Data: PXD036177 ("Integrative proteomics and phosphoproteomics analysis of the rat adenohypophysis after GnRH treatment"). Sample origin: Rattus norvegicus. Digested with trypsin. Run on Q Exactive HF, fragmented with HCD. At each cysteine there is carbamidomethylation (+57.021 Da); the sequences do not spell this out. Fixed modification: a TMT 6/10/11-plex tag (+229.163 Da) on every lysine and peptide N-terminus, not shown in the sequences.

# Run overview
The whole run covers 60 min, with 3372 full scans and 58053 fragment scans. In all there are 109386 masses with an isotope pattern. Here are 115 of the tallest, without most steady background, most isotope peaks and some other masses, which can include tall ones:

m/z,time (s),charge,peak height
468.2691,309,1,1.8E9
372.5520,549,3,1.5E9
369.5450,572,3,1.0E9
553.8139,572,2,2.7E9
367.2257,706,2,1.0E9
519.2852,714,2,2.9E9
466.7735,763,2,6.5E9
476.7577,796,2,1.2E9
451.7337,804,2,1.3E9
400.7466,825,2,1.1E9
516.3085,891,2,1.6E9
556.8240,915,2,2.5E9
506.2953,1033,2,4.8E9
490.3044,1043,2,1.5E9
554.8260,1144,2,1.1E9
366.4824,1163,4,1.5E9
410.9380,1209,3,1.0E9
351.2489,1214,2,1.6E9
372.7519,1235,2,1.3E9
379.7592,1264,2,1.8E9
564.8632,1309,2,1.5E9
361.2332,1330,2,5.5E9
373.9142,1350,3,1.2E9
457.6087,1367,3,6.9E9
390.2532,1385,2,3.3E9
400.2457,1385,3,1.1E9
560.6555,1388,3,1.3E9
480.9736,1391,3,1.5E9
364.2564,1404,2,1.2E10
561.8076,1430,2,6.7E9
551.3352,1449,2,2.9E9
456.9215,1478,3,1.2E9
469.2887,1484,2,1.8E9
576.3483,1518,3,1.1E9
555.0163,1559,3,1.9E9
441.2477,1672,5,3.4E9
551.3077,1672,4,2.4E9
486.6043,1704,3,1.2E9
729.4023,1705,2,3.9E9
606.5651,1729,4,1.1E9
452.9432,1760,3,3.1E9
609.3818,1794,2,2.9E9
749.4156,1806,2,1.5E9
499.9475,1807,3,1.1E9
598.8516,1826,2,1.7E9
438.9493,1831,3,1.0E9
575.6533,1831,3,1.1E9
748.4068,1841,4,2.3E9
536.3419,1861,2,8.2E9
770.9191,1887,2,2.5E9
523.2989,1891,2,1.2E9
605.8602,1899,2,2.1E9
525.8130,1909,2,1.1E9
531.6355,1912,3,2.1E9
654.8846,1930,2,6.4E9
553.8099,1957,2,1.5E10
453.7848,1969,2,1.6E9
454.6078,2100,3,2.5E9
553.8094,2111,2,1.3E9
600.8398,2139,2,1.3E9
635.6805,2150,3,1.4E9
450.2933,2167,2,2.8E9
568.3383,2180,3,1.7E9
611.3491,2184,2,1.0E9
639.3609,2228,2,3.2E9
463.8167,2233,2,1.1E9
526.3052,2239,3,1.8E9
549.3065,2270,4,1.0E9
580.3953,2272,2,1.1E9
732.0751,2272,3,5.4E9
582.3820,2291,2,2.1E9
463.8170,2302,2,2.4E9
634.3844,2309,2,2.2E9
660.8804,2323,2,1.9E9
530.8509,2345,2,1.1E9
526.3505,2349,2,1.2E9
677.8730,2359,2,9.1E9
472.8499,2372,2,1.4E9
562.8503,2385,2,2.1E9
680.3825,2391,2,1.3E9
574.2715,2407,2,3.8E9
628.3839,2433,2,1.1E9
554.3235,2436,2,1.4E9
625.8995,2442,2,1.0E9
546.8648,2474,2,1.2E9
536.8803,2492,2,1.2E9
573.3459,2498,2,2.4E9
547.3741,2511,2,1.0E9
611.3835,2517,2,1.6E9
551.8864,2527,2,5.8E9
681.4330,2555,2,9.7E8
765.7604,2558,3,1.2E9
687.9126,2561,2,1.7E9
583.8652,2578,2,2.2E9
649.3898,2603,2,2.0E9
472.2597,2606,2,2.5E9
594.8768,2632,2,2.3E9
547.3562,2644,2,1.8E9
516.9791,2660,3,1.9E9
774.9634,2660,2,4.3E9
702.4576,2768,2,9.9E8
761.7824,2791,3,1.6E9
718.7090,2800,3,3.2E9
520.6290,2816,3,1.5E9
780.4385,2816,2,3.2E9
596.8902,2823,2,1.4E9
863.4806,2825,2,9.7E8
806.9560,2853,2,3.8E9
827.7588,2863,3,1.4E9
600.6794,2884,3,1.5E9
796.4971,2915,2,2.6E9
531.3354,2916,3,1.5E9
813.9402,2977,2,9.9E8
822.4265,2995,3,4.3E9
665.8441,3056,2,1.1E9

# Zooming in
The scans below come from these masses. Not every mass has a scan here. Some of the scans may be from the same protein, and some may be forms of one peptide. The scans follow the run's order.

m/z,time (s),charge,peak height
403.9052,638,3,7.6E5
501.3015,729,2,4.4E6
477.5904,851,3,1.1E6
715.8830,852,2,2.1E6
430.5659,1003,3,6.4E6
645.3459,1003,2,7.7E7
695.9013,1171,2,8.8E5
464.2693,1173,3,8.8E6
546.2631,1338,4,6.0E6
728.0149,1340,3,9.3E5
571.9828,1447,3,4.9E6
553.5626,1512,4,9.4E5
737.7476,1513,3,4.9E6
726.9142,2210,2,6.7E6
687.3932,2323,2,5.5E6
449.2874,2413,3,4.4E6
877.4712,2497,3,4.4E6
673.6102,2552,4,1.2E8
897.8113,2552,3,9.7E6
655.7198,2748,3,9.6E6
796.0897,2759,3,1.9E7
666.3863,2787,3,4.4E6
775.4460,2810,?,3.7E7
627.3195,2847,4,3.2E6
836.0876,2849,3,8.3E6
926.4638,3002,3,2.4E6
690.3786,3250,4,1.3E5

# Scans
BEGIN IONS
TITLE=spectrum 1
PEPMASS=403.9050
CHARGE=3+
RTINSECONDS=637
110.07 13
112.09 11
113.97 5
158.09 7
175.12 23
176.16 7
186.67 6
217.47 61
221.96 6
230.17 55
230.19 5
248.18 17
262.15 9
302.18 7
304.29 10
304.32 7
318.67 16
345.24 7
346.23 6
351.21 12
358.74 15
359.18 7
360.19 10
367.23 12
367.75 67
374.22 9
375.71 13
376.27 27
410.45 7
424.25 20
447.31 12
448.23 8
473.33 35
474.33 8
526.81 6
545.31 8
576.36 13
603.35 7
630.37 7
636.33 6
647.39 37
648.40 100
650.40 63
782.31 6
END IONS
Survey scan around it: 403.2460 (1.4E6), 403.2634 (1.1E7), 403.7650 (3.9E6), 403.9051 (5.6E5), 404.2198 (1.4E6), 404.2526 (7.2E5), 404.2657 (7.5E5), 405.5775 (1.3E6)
Possible peptides:
1) HGPDTPK (0.98)
Source protein: Hamartin (Tsc1, Q9Z136)
Fragment assignments:
imm(H)	110.07
tag ion	230.17
b4(2+)	318.67
b5-H2O(2+)	360.19
b1	367.23
y1	376.27
b2	424.25
y2	473.33
b4	636.33

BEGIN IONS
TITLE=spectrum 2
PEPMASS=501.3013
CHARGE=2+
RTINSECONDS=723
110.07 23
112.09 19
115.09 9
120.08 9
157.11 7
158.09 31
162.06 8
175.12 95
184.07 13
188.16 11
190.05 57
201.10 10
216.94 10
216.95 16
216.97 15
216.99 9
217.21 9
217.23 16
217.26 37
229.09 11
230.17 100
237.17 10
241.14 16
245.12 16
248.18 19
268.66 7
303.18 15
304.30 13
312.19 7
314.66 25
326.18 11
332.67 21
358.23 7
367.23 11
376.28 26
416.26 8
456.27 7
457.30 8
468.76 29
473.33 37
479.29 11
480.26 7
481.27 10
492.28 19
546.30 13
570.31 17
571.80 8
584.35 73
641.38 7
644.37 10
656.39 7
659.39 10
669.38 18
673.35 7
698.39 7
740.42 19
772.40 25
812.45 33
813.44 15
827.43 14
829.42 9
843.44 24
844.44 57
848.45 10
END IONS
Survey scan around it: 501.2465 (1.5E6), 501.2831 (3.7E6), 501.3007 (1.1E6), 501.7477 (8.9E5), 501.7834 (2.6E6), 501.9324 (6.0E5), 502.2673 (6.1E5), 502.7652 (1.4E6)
Possible peptides:
1) QVTTPAR (0.45)
Source protein: Sphingomyelin phosphodiesterase 4 (Smpd4, A0A8I6B4V4), if the peptide is right
Fragment assignments:
imm(R-NH3)	112.09
y1-H2O	157.11
y1-NH3	158.09
y1	175.12
tag ion	230.17
y3-NH3	326.18
b1	358.23
b2	457.30
b4-H2O	641.38
y6	644.37
b4	659.39

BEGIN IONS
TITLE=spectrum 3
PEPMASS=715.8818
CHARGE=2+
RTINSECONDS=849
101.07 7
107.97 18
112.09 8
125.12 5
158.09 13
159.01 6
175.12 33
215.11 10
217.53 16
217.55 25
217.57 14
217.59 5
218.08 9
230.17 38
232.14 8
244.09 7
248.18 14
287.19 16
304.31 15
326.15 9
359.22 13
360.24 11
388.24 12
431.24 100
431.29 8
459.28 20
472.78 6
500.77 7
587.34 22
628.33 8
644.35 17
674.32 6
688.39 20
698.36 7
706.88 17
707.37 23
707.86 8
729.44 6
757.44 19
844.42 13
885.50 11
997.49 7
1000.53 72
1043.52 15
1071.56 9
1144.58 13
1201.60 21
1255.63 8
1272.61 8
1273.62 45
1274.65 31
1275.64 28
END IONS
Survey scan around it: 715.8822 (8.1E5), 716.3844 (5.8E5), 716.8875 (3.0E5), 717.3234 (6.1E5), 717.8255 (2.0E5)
Possible peptides:
1) GTAQGLQDAQGR (0.99)
Source protein: tRNA endonuclease ANKZF1 (Ankzf1, Q66H85)
Fragment assignments:
imm(Q)	101.07
imm(R-NH3)	112.09
y1-NH3	158.09
y1	175.12
y2-NH3	215.11
tag ion	230.17
y2	232.14
internal QD	244.09
b1	287.19
a2	360.24
b2	388.24
y4	431.24
b3	459.28
b4	587.34
b5	644.35
y6	674.32
precursor-H2O(2+)	706.88
precursor-NH3(2+)	707.37
b6	757.44
y8	844.42
b7	885.50
b8	1000.53
y10	1043.52
b9	1071.56
y11	1144.58

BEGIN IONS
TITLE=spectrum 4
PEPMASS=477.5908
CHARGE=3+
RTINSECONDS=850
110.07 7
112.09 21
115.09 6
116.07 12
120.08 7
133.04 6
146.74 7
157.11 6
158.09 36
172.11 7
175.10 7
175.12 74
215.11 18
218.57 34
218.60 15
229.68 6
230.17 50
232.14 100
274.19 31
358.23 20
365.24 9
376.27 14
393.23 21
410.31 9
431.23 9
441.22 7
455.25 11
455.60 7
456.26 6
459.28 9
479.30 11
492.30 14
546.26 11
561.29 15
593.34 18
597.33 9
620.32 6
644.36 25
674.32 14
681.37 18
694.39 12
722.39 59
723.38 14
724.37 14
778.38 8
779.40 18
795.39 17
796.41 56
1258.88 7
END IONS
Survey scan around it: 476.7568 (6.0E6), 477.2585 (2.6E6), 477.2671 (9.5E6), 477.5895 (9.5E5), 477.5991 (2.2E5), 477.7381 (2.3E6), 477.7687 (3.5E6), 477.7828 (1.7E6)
The same neutral mass as scan 3, at another charge and at about the same time. The peaks in common include scan 3's b3, b5, y1, y2, y4 and y6.
Possible peptides:
1) GTAQGLQDAQGR (0.98)
Source protein: tRNA endonuclease ANKZF1 (Ankzf1, Q66H85)
Fragment assignments:
imm(R-NH3)	112.09
y1-H2O	157.11
y1-NH3	158.09
y1	175.12
y2-NH3	215.11
tag ion	230.17
y2	232.14
y4	431.23
b3	459.28
y5	546.26
b5	644.36
y6	674.32

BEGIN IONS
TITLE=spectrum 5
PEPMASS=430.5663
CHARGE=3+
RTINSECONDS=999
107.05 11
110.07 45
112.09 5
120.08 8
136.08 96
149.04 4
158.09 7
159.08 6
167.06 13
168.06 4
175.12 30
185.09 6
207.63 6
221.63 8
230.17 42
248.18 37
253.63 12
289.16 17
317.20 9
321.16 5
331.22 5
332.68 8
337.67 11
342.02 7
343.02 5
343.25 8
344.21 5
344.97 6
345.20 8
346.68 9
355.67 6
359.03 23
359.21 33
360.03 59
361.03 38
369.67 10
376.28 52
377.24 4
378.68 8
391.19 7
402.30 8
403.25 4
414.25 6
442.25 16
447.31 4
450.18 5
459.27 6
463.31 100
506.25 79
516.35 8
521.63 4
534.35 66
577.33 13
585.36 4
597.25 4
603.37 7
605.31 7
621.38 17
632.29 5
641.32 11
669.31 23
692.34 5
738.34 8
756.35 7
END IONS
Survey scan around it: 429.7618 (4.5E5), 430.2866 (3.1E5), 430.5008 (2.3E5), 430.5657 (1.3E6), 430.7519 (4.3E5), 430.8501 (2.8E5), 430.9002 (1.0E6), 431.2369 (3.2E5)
Possible peptides:
1) EM(ox)YSASK (0.99)
Source protein: Adenosylhomocysteinase (Ahcy, P10760)
Fragment assignments:
imm(Y)	136.08
internal SA	159.08
tag ion	230.17
a1	331.22
b1	359.21
y1	376.28
b2-CH4SO	442.25
y2	463.31
b2	506.25
y3	534.35
y4-H2O	603.37
y4	621.38
a3	641.32
b3	669.31
b4-CH4SO	692.34
b4-H2O	738.34
b4	756.35

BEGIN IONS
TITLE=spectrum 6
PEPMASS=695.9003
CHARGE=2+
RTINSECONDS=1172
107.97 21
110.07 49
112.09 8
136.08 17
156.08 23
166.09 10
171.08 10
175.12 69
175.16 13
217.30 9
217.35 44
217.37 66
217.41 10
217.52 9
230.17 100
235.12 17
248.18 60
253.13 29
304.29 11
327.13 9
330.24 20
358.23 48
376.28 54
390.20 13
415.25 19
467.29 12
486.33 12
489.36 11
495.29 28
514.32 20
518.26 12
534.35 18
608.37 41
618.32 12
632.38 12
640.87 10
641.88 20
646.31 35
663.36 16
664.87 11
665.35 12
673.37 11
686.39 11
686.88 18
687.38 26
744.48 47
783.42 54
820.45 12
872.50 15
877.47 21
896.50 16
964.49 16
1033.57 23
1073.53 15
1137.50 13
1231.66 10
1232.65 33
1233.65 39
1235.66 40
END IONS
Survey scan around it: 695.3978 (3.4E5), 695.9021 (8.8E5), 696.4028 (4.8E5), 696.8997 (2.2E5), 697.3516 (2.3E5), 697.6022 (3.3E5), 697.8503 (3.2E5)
Possible peptides:
1) QHLPVFQHR (0.95)
Source protein: Deaminated glutathione amidase (Nit1, Q7TQ94)
Fragment assignments:
imm(H)	110.07
imm(R-NH3)	112.09
y1	175.12
tag ion	230.17
a1	330.24
b1	358.23
a2	467.29
b2	495.29
b3	608.37
precursor-H2O(2+)	686.88
precursor-NH3(2+)	687.38
y6	783.42
y7	896.50
y8	1033.57

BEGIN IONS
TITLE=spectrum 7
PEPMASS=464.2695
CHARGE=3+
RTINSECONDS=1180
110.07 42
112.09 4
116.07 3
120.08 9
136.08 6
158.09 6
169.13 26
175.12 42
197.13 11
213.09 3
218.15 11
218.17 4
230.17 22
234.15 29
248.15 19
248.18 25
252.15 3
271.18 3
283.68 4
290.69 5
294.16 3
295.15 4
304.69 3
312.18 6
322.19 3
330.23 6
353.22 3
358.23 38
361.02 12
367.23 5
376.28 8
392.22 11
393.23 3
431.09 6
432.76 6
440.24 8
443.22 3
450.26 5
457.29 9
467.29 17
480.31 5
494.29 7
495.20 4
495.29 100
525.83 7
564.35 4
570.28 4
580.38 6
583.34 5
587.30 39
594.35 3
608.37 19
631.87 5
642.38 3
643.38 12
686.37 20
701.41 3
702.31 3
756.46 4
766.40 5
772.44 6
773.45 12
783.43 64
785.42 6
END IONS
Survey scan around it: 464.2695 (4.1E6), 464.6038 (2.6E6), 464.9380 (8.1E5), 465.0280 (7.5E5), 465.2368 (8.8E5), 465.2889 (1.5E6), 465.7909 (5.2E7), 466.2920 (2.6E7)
Same neutral mass as scan 6, at another charge and at about the same time. Recurring here: that scan's b1, b2, b3, y1 and y6.
Possible peptides:
1) QHLPVFQHR (0.99)
Source protein: Deaminated glutathione amidase (Nit1, Q7TQ94)
Fragment assignments:
imm(H)	110.07
imm(R-NH3)	112.09
imm(F)	120.08
y1-NH3	158.09
internal PV-CO	169.13
y1	175.12
internal PV	197.13
tag ion	230.17
b2(2+)	248.15
y4(2+)	294.16
y2-NH3	295.15
b3(2+)	304.69
y2	312.18
a1	330.23
b4(2+)	353.22
b1	358.23
y6(2+)	392.22
y3	440.24
a2	467.29
b2	495.29
y4-NH3	570.28
a3	580.38
y4	587.30
b3	608.37
y5	686.37
y6-NH3	766.40
y6	783.43

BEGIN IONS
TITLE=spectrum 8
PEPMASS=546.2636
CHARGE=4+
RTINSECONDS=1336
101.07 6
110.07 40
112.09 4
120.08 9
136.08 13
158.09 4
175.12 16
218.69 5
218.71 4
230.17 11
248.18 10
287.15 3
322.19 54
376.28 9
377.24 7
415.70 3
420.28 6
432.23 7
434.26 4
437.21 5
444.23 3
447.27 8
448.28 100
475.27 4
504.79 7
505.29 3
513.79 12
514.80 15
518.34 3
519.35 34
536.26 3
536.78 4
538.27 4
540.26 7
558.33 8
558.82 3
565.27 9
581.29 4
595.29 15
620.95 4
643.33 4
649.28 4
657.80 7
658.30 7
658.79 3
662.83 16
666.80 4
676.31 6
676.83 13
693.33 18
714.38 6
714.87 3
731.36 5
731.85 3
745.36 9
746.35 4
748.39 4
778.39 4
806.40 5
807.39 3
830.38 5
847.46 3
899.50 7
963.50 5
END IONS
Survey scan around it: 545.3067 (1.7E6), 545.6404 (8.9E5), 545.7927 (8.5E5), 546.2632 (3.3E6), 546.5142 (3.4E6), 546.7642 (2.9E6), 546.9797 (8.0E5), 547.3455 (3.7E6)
Possible peptides:
1) SDDFRPQNYHQQDFR (0.99)
Source protein: Chromodomain helicase DNA binding protein 2 (Chd2, A0A0G2KA92)
Fragment assignments:
imm(Q)	101.07
imm(H)	110.07
imm(R-NH3)	112.09
imm(F)	120.08
imm(Y)	136.08
y1-NH3	158.09
y1	175.12
tag ion	230.17
y2	322.19
y6(2+)	415.70
b2	432.23
y3	437.21
b7(2+)	538.27
y4	565.27
b8(2+)	595.29
b13(3+)	620.95
y10-H2O(2+)	657.80
y10-NH3(2+)	658.30
y10(2+)	666.80
b4-H2O	676.31
b9(2+)	676.83
y5	693.33
b10(2+)	745.36
y6	830.38

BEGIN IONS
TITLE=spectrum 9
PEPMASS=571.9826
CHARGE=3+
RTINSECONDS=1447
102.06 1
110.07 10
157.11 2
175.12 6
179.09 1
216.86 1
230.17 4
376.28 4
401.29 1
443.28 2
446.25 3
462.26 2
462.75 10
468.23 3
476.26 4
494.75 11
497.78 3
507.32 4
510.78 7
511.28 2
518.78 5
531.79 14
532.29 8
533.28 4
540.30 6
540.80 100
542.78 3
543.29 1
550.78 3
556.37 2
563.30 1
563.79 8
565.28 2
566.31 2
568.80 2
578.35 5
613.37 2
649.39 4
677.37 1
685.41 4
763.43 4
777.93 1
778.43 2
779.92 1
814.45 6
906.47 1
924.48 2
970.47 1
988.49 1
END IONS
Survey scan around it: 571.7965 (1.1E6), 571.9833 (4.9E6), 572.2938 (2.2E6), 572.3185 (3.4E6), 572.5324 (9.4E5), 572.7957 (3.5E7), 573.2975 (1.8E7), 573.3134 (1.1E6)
Possible peptides:
1) AAALEEHNAAMK (0.99)
Source protein: Hamartin (Tsc1, Q9Z136)
Fragment assignments:
imm(E)	102.06
imm(H)	110.07
tag ion	230.17
y1	376.28
b3	443.28
b7(2+)	476.26
y2	507.32
b8(2+)	533.28
b4	556.37
precursor-NH3(3+)	566.31
b9(2+)	568.80
y3	578.35
y4	649.39
b5	685.41
y5	763.43
b6	814.45

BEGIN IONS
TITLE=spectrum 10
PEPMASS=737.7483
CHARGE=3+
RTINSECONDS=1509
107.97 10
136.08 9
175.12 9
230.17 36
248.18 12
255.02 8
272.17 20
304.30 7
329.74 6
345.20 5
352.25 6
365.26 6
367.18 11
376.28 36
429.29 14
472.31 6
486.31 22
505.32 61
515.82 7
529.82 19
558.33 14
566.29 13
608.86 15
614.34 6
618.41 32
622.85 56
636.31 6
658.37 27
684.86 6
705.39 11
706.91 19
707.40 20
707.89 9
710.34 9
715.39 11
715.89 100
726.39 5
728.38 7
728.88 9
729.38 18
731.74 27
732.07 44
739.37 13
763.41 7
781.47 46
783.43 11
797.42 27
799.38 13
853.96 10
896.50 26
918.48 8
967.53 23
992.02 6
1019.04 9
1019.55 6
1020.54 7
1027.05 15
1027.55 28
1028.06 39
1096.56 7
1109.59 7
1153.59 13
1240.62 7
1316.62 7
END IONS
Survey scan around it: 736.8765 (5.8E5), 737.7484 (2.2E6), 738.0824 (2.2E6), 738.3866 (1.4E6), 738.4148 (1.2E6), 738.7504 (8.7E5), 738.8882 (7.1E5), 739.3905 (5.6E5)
Possible peptides:
1) KAAQNSGEADYIEK (0.99)
Source protein: Laminin subunit beta-1 (Lamb1, A0A8I5ZQ25)
Fragment assignments:
imm(Y)	136.08
tag ion	230.17
b2(2+)	329.74
b3(2+)	365.26
y1	376.28
b4(2+)	429.29
b5(2+)	486.31
y2	505.32
b6(2+)	529.82
b7(2+)	558.33
b8-NH3(2+)	614.34
y3	618.41
b8(2+)	622.85
b9(2+)	658.37
b10(2+)	715.89
precursor-H2O(3+)	731.74
precursor-NH3(3+)	732.07
y4	781.47
b11(2+)	797.42
b12(2+)	853.96
y5	896.50
b13(2+)	918.48
y6	967.53
y8	1153.59
y9	1240.62

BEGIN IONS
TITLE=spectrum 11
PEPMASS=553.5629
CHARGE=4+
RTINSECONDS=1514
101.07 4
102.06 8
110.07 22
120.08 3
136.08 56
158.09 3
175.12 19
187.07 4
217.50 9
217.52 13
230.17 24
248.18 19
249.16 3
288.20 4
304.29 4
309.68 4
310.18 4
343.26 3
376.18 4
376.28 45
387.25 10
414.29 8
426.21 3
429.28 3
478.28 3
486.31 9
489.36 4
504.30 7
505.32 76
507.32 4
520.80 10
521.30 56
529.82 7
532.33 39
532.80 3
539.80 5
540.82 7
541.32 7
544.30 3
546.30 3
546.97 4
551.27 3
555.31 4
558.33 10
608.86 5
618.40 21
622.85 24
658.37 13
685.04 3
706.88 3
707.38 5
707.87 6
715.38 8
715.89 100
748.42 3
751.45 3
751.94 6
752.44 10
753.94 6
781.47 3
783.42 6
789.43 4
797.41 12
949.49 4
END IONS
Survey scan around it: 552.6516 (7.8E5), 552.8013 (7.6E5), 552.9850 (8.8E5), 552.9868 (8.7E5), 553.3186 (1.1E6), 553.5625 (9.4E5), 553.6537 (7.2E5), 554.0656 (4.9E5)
The same neutral mass as scan 10, in a different charge state and at about the same time. Recurring here: scan 10's b8(2+), b9(2+), b10(2+), b11(2+), y1, y2, y3 and y4.
Possible peptides:
1) KAAQNSGEADYIEK (0.99)
Source protein: Laminin subunit beta-1 (Lamb1, A0A8I5ZQ25)
Fragment assignments:
imm(Q)	101.07
imm(E)	102.06
imm(Y)	136.08
internal GE	187.07
tag ion	230.17
y1	376.28
b5(2+)	486.31
y2	505.32
b6(2+)	529.82
b7(2+)	558.33
y3	618.40
b8(2+)	622.85
b9(2+)	658.37
b10-H2O(2+)	706.88
b10-NH3(2+)	707.38
b10-NH3(2+)+i	707.87
b10(2+)	715.89
y4	781.47
b11(2+)	797.41

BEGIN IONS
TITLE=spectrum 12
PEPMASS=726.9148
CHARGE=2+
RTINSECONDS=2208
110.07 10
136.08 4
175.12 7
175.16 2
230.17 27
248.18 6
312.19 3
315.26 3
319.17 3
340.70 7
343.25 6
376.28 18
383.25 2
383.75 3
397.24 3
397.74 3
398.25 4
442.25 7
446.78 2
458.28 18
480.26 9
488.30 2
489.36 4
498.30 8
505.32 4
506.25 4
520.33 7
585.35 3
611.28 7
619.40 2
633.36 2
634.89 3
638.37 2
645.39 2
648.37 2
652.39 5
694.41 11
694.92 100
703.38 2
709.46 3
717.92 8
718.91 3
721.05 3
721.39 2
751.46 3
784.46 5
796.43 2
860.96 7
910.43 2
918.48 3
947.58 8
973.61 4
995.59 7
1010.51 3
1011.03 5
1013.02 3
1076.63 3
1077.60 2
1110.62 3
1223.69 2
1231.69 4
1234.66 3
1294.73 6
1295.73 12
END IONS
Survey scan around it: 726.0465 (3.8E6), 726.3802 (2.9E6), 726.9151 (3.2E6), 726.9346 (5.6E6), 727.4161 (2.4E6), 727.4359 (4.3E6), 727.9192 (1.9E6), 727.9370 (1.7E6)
Possible peptides:
1) M(ox)EPVVFEK (0.90)
Source protein: Small ArfGAP2 (Smap2, A0A8J8XM71)
Fragment assignments:
tag ion	230.17
y1	376.28
b2-CH4SO	442.25
y2-NH3	488.30
y2	505.32
b2	506.25
b4-CH4SO	638.37
y3	652.39
precursor-CH4SO(2+)	694.92
y4	751.46
y6	947.58
y7	1076.63

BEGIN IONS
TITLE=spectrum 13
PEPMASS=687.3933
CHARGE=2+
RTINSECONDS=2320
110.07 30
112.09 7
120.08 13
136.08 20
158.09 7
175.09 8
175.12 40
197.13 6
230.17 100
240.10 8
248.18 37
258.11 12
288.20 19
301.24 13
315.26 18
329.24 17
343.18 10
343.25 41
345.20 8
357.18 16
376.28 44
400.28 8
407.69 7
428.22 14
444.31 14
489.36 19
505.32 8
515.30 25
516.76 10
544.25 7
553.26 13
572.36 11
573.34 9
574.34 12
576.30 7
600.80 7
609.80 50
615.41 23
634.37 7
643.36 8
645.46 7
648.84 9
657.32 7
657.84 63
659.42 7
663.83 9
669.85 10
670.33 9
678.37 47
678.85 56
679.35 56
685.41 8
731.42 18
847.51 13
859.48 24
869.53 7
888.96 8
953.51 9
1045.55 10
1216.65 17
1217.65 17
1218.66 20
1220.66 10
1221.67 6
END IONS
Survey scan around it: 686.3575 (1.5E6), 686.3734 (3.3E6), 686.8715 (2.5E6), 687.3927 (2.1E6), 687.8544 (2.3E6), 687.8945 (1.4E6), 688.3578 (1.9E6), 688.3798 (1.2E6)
Possible peptides:
1) VADIGLAAW(ox)GR (0.40)
Source protein: Adenosylhomocysteinase (Ahcy, P10760), if the peptide is right
Fragment assignments:
imm(R-NH3)	112.09
y1-NH3	158.09
y1	175.12
tag ion	230.17
a1	301.24
b1	329.24
y6(2+)	345.20
b2	400.28
b3	515.30
y5	576.30
b5	685.41
y8	859.48
b7	869.53
y10	1045.55

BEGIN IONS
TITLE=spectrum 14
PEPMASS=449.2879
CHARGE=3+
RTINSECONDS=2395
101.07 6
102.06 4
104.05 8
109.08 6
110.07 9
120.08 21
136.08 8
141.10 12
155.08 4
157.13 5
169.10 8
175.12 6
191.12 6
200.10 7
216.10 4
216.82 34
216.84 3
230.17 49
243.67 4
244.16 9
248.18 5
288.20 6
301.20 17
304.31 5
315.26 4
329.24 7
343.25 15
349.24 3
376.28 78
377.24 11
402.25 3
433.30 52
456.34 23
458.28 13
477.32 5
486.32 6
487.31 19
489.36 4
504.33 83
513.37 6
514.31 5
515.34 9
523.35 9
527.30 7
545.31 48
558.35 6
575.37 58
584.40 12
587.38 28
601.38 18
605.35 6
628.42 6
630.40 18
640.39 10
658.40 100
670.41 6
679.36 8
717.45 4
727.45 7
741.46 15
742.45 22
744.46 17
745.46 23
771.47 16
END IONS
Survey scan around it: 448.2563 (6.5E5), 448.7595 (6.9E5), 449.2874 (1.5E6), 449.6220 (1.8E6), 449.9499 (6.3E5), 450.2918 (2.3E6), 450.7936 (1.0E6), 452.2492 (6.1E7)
Possible peptides:
1) VESLIAQK (0.99)
Source protein: Laminin subunit beta-1 (Lamb1, A0A8I5ZQ25)
Fragment assignments:
imm(Q)	101.07
imm(E)	102.06
internal AQ	200.10
tag ion	230.17
y2-NH3(2+)	244.16
b1	329.24
y1	376.28
b2	458.28
y2-H2O	486.32
y2-NH3	487.31
y2	504.33
b3-H2O	527.30
b3	545.31
y3-NH3	558.35
y3	575.37
a4	630.40
b4-H2O	640.39
b4	658.40

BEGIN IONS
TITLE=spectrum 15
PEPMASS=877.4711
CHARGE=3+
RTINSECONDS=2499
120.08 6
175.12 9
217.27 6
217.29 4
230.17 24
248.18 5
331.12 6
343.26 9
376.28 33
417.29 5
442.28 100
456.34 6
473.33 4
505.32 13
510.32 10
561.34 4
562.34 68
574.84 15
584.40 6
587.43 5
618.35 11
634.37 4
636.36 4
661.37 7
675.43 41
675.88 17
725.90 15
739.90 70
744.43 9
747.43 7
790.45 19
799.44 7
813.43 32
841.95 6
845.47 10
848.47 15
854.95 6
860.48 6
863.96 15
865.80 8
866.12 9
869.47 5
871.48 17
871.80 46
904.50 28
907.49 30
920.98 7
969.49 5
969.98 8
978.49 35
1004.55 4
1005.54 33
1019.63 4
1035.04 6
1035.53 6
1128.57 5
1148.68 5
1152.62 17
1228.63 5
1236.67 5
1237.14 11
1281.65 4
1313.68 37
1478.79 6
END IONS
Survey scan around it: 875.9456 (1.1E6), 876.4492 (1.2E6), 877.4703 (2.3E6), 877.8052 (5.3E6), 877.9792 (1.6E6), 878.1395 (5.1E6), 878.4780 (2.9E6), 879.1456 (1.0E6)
Possible peptides:
1) KVFGEESNEFTNDLGEK (0.99)
Source protein: inositol-1,4-bisphosphate 1-phosphatase (Inpp1, A0ABK0LV86)
Fragment assignments:
imm(F)	120.08
tag ion	230.17
internal ESN	331.12
y1	376.28
b3(2+)	417.29
y2	505.32
b5(2+)	510.32
y3	562.34
b6(2+)	574.84
b1	587.43
b7(2+)	618.35
y4	675.43
b9(2+)	739.90
y5	790.45
b10(2+)	813.43
b11-H2O(2+)	854.95
b11(2+)	863.96
precursor-NH3(3+)	871.80
y6	904.50
b12(2+)	920.98
b13-H2O(2+)	969.49
b13-NH3(2+)	969.98
b13(2+)	978.49
y7	1005.54
b5	1019.63
b14(2+)	1035.04
b6	1148.68
y8	1152.62
y9	1281.65
b9	1478.79
Probable second peptide in the scan: LLQCYPPPDPAVR (2+, m/z 877.98): y1 175.12, y4 442.28, b2 456.34, b3 584.40, b4 744.43, y8 848.47, b5 907.49, b6 1004.55, b9 1313.68

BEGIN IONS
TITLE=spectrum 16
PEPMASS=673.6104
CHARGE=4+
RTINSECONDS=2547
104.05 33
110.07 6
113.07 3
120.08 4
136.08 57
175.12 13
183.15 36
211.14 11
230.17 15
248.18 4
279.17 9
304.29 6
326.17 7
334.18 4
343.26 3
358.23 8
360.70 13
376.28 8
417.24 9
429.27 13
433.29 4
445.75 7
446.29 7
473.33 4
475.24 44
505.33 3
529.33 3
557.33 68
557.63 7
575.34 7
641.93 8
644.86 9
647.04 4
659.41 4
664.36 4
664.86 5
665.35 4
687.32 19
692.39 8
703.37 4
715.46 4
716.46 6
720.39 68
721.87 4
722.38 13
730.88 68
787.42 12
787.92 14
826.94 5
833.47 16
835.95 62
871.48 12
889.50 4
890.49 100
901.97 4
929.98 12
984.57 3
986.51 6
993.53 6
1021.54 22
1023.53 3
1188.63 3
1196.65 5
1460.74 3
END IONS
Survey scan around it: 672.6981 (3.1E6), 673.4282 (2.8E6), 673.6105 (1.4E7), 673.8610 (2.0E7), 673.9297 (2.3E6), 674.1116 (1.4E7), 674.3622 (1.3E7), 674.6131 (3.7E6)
Possible peptides:
1) QAQYLGMPIN(deam)GPFKPDHYR (0.95)
Source protein: Adenosylhomocysteinase (Ahcy, P10760)
Fragment assignments:
imm(M)	104.05
imm(H)	110.07
imm(F)	120.08
imm(Y)	136.08
y1	175.12
internal PI-CO	183.15
internal PI	211.14
tag ion	230.17
internal PIN(deam)	326.17
internal YLG	334.18
b1	358.23
b2	429.27
y3	475.24
internal FK	505.33
a3	529.33
b3	557.33
y12(3+)	557.63
y8(2+)	644.86
internal GPFK	659.41
y9-H2O(2+)	664.36
y9-H2O(2+)+i	664.86
y5	687.32
a4	692.39
b4-NH3	703.37
b4	720.39
y10-H2O(2+)	721.87
y10(2+)	730.88
y11(2+)	787.42
y11(2+)+i	787.92
y12-H2O(2+)	826.94
b5	833.47
y12(2+)	835.95
b6	890.49
y14(2+)	929.98
y15(2+)	986.51
b7	1021.54
y10	1460.74

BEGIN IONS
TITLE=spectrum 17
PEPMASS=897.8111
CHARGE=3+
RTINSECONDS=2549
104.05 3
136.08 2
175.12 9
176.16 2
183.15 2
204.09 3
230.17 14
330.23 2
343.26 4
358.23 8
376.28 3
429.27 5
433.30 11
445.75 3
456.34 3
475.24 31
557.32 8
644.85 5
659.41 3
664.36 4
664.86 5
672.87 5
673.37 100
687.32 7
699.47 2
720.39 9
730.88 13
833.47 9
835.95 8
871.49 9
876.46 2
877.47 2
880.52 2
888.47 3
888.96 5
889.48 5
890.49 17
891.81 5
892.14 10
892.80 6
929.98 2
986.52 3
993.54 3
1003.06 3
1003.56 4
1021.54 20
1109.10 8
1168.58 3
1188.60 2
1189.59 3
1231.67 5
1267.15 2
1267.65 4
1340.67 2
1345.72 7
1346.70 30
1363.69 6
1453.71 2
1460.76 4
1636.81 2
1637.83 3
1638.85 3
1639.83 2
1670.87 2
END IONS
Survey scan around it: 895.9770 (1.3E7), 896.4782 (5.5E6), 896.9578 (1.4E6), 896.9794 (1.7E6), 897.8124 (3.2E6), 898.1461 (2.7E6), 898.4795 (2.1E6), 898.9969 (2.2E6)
The same neutral mass as scan 16, in a different charge state and at about the same time. Recurring here: scan 16's y3, y5, y8(2+), y10, y10(2+), y12(2+), y14(2+) and y15(2+).
Possible peptides:
1) QAQYLGMPIN(deam)GPFKPDHYR (0.99)
Source protein: Adenosylhomocysteinase (Ahcy, P10760)
Fragment assignments:
imm(M)	104.05
imm(Y)	136.08
y1	175.12
tag ion	230.17
a1	330.23
b1	358.23
b2	429.27
y3	475.24
b3	557.32
y8(2+)	644.85
internal GPFK	659.41
y9-H2O(2+)	664.36
y9-NH3(2+)	664.86
y9(2+)	673.37
y5	687.32
b4	720.39
y10(2+)	730.88
b5	833.47
y12(2+)	835.95
b6	890.49
precursor-H2O(3+)	891.81
precursor-NH3(3+)	892.14
y14(2+)	929.98
y15(2+)	986.52
a7	993.54
b14(2+)	1003.06
b14(2+)+i	1003.56
b7	1021.54
b16(2+)	1109.10
b9	1231.67
y9	1345.72
b10	1346.70
y10	1460.76
y12	1670.87

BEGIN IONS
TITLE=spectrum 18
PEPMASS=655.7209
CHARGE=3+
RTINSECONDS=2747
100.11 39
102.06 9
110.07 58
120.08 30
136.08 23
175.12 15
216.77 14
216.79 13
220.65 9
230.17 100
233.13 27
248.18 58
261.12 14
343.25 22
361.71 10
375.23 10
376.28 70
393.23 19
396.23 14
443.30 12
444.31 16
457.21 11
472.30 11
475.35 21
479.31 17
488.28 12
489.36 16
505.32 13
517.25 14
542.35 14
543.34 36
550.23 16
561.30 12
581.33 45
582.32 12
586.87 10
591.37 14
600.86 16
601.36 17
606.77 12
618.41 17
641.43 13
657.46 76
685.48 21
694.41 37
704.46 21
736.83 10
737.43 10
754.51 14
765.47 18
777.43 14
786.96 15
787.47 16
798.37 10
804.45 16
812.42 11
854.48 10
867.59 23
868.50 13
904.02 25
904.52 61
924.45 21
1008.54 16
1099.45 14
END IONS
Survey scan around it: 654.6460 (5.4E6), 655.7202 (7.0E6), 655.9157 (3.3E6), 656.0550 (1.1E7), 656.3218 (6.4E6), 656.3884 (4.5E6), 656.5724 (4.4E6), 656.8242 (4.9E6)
Possible peptides:
1) YVVLPRPVCFEK (0.99)
Source protein: Laminin subunit beta-1 (Lamb1, A0A8I5ZQ25)
Fragment assignments:
imm(E)	102.06
imm(F)	120.08
imm(Y)	136.08
tag ion	230.17
y1	376.28
b1	393.23
b6(2+)	479.31
y2	505.32
b3	591.37
b4	704.46
y10(2+)	737.43
y11(2+)	786.96
y4	812.42
y6	1008.54

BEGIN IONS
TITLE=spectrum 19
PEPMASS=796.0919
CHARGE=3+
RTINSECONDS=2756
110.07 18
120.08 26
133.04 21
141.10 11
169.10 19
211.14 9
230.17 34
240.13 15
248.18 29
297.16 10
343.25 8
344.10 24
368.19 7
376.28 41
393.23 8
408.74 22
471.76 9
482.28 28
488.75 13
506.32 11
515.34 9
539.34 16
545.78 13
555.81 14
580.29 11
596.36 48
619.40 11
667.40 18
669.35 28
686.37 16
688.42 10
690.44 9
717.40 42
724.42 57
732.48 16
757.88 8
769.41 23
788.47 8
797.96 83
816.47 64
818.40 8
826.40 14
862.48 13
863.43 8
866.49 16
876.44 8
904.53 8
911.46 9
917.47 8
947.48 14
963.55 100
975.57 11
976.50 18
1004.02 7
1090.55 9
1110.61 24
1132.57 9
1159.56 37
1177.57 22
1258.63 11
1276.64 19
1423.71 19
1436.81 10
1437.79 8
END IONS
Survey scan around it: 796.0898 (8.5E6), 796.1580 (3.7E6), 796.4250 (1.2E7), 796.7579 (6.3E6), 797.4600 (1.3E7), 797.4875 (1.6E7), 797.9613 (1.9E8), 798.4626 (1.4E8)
Possible peptides:
1) TALSDVCGGSVFPAAGAGYK (0.99)
Source protein: inositol-1,4-bisphosphate 1-phosphatase (Inpp1, A0ABK0LV86)
Fragment assignments:
imm(F)	120.08
imm(C(cam))	133.04
internal PA-CO	141.10
internal PA	169.10
tag ion	230.17
internal PAA	240.13
internal PAAG	297.16
internal PAAGA	368.19
y1	376.28
y8(2+)	482.28
b3	515.34
y2	539.34
y9(2+)	555.81
y3	596.36
y4	667.40
b5	717.40
y5	724.42
b6	816.47
y7	866.49
y8	963.55
b7	976.50
b9	1090.55
y9	1110.61
b10-H2O	1159.56
b10	1177.57
b11-H2O	1258.63
b11	1276.64
b12	1423.71

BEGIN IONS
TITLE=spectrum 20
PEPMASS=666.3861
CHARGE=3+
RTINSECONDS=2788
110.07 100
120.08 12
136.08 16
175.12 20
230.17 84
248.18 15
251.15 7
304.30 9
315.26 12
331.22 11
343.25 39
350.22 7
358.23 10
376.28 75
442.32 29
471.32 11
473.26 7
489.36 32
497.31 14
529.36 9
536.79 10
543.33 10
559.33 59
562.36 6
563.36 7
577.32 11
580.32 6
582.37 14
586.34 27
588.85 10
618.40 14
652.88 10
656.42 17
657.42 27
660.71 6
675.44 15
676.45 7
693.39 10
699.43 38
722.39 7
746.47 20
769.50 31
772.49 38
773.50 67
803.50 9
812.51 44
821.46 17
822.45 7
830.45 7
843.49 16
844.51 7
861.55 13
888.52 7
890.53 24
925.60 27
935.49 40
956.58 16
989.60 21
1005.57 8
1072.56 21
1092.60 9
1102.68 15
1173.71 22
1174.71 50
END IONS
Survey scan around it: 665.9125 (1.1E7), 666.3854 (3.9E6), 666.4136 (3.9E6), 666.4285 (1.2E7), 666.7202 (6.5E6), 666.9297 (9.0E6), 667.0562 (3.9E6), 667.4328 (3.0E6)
Possible peptides:
1) DQLLLLHNQLLYER (0.99)
Source protein: Hamartin (Tsc1, Q9Z136)
Fragment assignments:
imm(H)	110.07
imm(Y)	136.08
y1	175.12
tag ion	230.17
b2	473.26
y8(2+)	536.79
y4	580.32
b3	586.34
b8(2+)	588.85
b9(2+)	652.88
precursor-NH3(3+)	660.71
y5	693.39
b4	699.43
b5	812.51
y6	821.46
b6	925.60
y7	935.49
y8	1072.56
Probable second peptide in the scan: LVSQWIK (2+, m/z 666.43): y1 376.28, b2 442.32, y2 489.36, b3 529.36, b4 657.42, y4 803.50, y5 890.53, b6 956.58, y6 989.60

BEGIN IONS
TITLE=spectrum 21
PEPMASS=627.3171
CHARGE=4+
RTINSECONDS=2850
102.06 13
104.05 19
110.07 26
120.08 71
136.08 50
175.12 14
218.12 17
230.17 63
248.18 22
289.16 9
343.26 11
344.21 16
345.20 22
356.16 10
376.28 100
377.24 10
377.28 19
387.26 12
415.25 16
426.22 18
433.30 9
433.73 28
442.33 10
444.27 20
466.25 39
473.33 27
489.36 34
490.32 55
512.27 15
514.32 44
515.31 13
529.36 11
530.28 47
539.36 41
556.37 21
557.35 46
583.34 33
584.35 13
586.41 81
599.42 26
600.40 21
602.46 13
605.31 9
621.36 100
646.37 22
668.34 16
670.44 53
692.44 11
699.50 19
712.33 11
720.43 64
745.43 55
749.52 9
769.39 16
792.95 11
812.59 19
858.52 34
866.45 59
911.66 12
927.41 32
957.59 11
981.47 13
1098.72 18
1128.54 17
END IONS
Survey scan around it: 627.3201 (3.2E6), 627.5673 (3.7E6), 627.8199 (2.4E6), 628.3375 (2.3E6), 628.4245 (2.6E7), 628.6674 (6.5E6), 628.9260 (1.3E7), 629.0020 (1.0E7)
Possible peptides:
1) FIMVPSGNM(ox)GVFDPTEIHNR (0.99)
Source protein: Similar to Protein HSPC163 (Predicted), isoform CRA_b (RGD1559740_predicted, A6JGJ4)
Fragment assignments:
imm(E)	102.06
imm(M)	104.05
imm(H)	110.07
imm(F)	120.08
y1	175.12
tag ion	230.17
y2	289.16
internal PSGN	356.16
b1	377.24
y3	426.22
y7(2+)	433.73
b2	490.32
y10-H2O(2+)	605.31
b3	621.36
y5	668.34
a4	692.44
b4	720.43
y6	769.39
y7	866.45
y8	981.47
y9	1128.54

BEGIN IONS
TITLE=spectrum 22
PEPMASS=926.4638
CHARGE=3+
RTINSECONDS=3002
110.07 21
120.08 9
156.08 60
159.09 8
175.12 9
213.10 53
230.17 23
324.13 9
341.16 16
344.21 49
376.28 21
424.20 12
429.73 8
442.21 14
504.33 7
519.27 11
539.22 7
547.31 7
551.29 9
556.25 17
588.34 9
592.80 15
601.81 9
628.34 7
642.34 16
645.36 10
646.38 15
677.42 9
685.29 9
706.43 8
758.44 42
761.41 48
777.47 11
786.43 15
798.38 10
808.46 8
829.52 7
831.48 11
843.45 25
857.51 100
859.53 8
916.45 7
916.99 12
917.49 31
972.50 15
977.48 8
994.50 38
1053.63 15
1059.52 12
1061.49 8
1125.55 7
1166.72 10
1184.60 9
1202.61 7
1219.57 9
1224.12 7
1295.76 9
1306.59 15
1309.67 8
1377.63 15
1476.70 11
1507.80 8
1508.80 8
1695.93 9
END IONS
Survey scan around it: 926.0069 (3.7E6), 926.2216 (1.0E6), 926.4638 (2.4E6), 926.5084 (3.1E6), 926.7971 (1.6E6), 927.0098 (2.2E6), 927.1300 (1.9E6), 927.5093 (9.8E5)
Possible peptides:
1) SMVVDPWGTVVASCSEGPGLCLAR (0.99)
Source protein: Deaminated glutathione amidase (Nit1, Q7TQ94)
Fragment assignments:
imm(W)	159.09
y1	175.12
tag ion	230.17
internal PWGT	442.21
y4	519.27
b3	547.31
b4	646.38
b5	761.41
y7	786.43
y8	843.45
y9	972.50
y10	1059.52
b9-H2O	1184.60
b9	1202.61
y12	1306.59
y13	1377.63
y14	1476.70

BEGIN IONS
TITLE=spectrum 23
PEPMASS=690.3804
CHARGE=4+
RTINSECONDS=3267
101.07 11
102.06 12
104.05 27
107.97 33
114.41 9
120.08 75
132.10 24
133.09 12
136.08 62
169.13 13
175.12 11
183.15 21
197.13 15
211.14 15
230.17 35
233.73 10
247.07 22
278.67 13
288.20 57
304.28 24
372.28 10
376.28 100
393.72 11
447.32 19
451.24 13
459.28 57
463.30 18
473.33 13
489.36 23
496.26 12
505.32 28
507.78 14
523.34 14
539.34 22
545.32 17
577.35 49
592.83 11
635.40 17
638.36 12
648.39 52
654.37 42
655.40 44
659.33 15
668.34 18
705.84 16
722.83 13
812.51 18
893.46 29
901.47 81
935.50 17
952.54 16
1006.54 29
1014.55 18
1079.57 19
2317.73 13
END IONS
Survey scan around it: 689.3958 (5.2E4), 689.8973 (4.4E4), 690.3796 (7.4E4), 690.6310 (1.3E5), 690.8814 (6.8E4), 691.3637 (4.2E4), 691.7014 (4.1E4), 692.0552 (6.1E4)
Possible peptides:
1) SAAPVMDLLGLDAPVACSIANSK (0.90)
Source protein: Small ArfGAP2 (Smap2, A0A8J8XM71)
Fragment assignments:
imm(M)	104.05
tag ion	230.17
y1	376.28
b3	459.28
y2	463.30
y7-NH3(2+)	496.26
y3	577.35
y10(2+)	638.36
y4	648.39
b5	655.40
b7	901.47
b8	1014.55
y8	1079.57

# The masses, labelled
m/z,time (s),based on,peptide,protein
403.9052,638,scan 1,HGPDTPK,Tsc1
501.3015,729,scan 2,QVTTPAR (only a guess),"Smpd4, if the peptide is right"
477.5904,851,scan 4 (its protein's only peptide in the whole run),GTAQGLQDAQGR,Ankzf1 (rests on one peptide)
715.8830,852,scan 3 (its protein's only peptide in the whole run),GTAQGLQDAQGR,Ankzf1 (rests on one peptide)
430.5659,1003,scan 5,EM(ox)YSASK,Ahcy
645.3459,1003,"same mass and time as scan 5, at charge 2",EM(ox)YSASK,Ahcy
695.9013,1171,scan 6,QHLPVFQHR,Nit1
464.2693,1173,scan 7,QHLPVFQHR,Nit1
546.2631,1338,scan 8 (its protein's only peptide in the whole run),SDDFRPQNYHQQDFR,Chd2 (rests on one peptide)
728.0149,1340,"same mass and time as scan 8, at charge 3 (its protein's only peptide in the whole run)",SDDFRPQNYHQQDFR,Chd2 (rests on one peptide)
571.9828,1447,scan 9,AAALEEHNAAMK,Tsc1
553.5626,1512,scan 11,KAAQNSGEADYIEK,Lamb1
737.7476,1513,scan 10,KAAQNSGEADYIEK,Lamb1
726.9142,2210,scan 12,M(ox)EPVVFEK,Smap2
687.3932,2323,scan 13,VADIGLAAW(ox)GR (only a guess),"Ahcy, if the peptide is right"
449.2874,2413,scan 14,VESLIAQK,Lamb1
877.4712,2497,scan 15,KVFGEESNEFTNDLGEK,Inpp1
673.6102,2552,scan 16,QAQYLGMPIN(deam)GPFKPDHYR,Ahcy
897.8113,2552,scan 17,QAQYLGMPIN(deam)GPFKPDHYR,Ahcy
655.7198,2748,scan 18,YVVLPRPVCFEK,Lamb1
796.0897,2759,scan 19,TALSDVCGGSVFPAAGAGYK,Inpp1
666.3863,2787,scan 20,DQLLLLHNQLLYER,Tsc1
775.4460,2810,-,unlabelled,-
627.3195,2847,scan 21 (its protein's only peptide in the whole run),FIMVPSGNM(ox)GVFDPTEIHNR,"Similar to Protein HSPC163 (Predicted), isoform CRA_b (A6JGJ4) (rests on one peptide)"
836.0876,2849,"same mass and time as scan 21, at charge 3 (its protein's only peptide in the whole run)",FIMVPSGNM(ox)GVFDPTEIHNR,"Similar to Protein HSPC163 (Predicted), isoform CRA_b (A6JGJ4) (rests on one peptide)"
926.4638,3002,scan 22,SMVVDPWGTVVASCSEGPGLCLAR,Nit1
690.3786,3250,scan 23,SAAPVMDLLGLDAPVACSIANSK,Smap2

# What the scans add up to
- Scans 1, 9 and 20: 3 peptides of Hamartin (Tsc1, Q9Z136). These scans cover residues 543-549, 693-706 and 726-737 of its 1163 residues.
- Scans 5, 16 and 17: 2 peptides of Adenosylhomocysteinase (Ahcy, P10760). These scans cover residues 37-43 and 413-431 of its 432 residues. Scan 13 may belong here too.
- Scans 6, 7 and 22: 2 peptides of Deaminated glutathione amidase (Nit1, Q7TQ94). These scans cover residues 273-296 and 307-315 of its 327 residues.
- Scans 10, 11, 14 and 18: 3 peptides of Laminin subunit beta-1 (Lamb1, A0A8I5ZQ25). These scans cover residues 711-722, 1709-1722 and 1749-1756 of its 1834 residues.
- Scans 12 and 23: 2 peptides of Small ArfGAP2 (Smap2, A0A8J8XM71). These scans cover residues 164-171 and 191-213 of its 439 residues.
- Scans 15 and 19: 2 peptides of inositol-1,4-bisphosphate 1-phosphatase (Inpp1, A0ABK0LV86). These scans cover residues 122-138 and 318-337 of its 443 residues.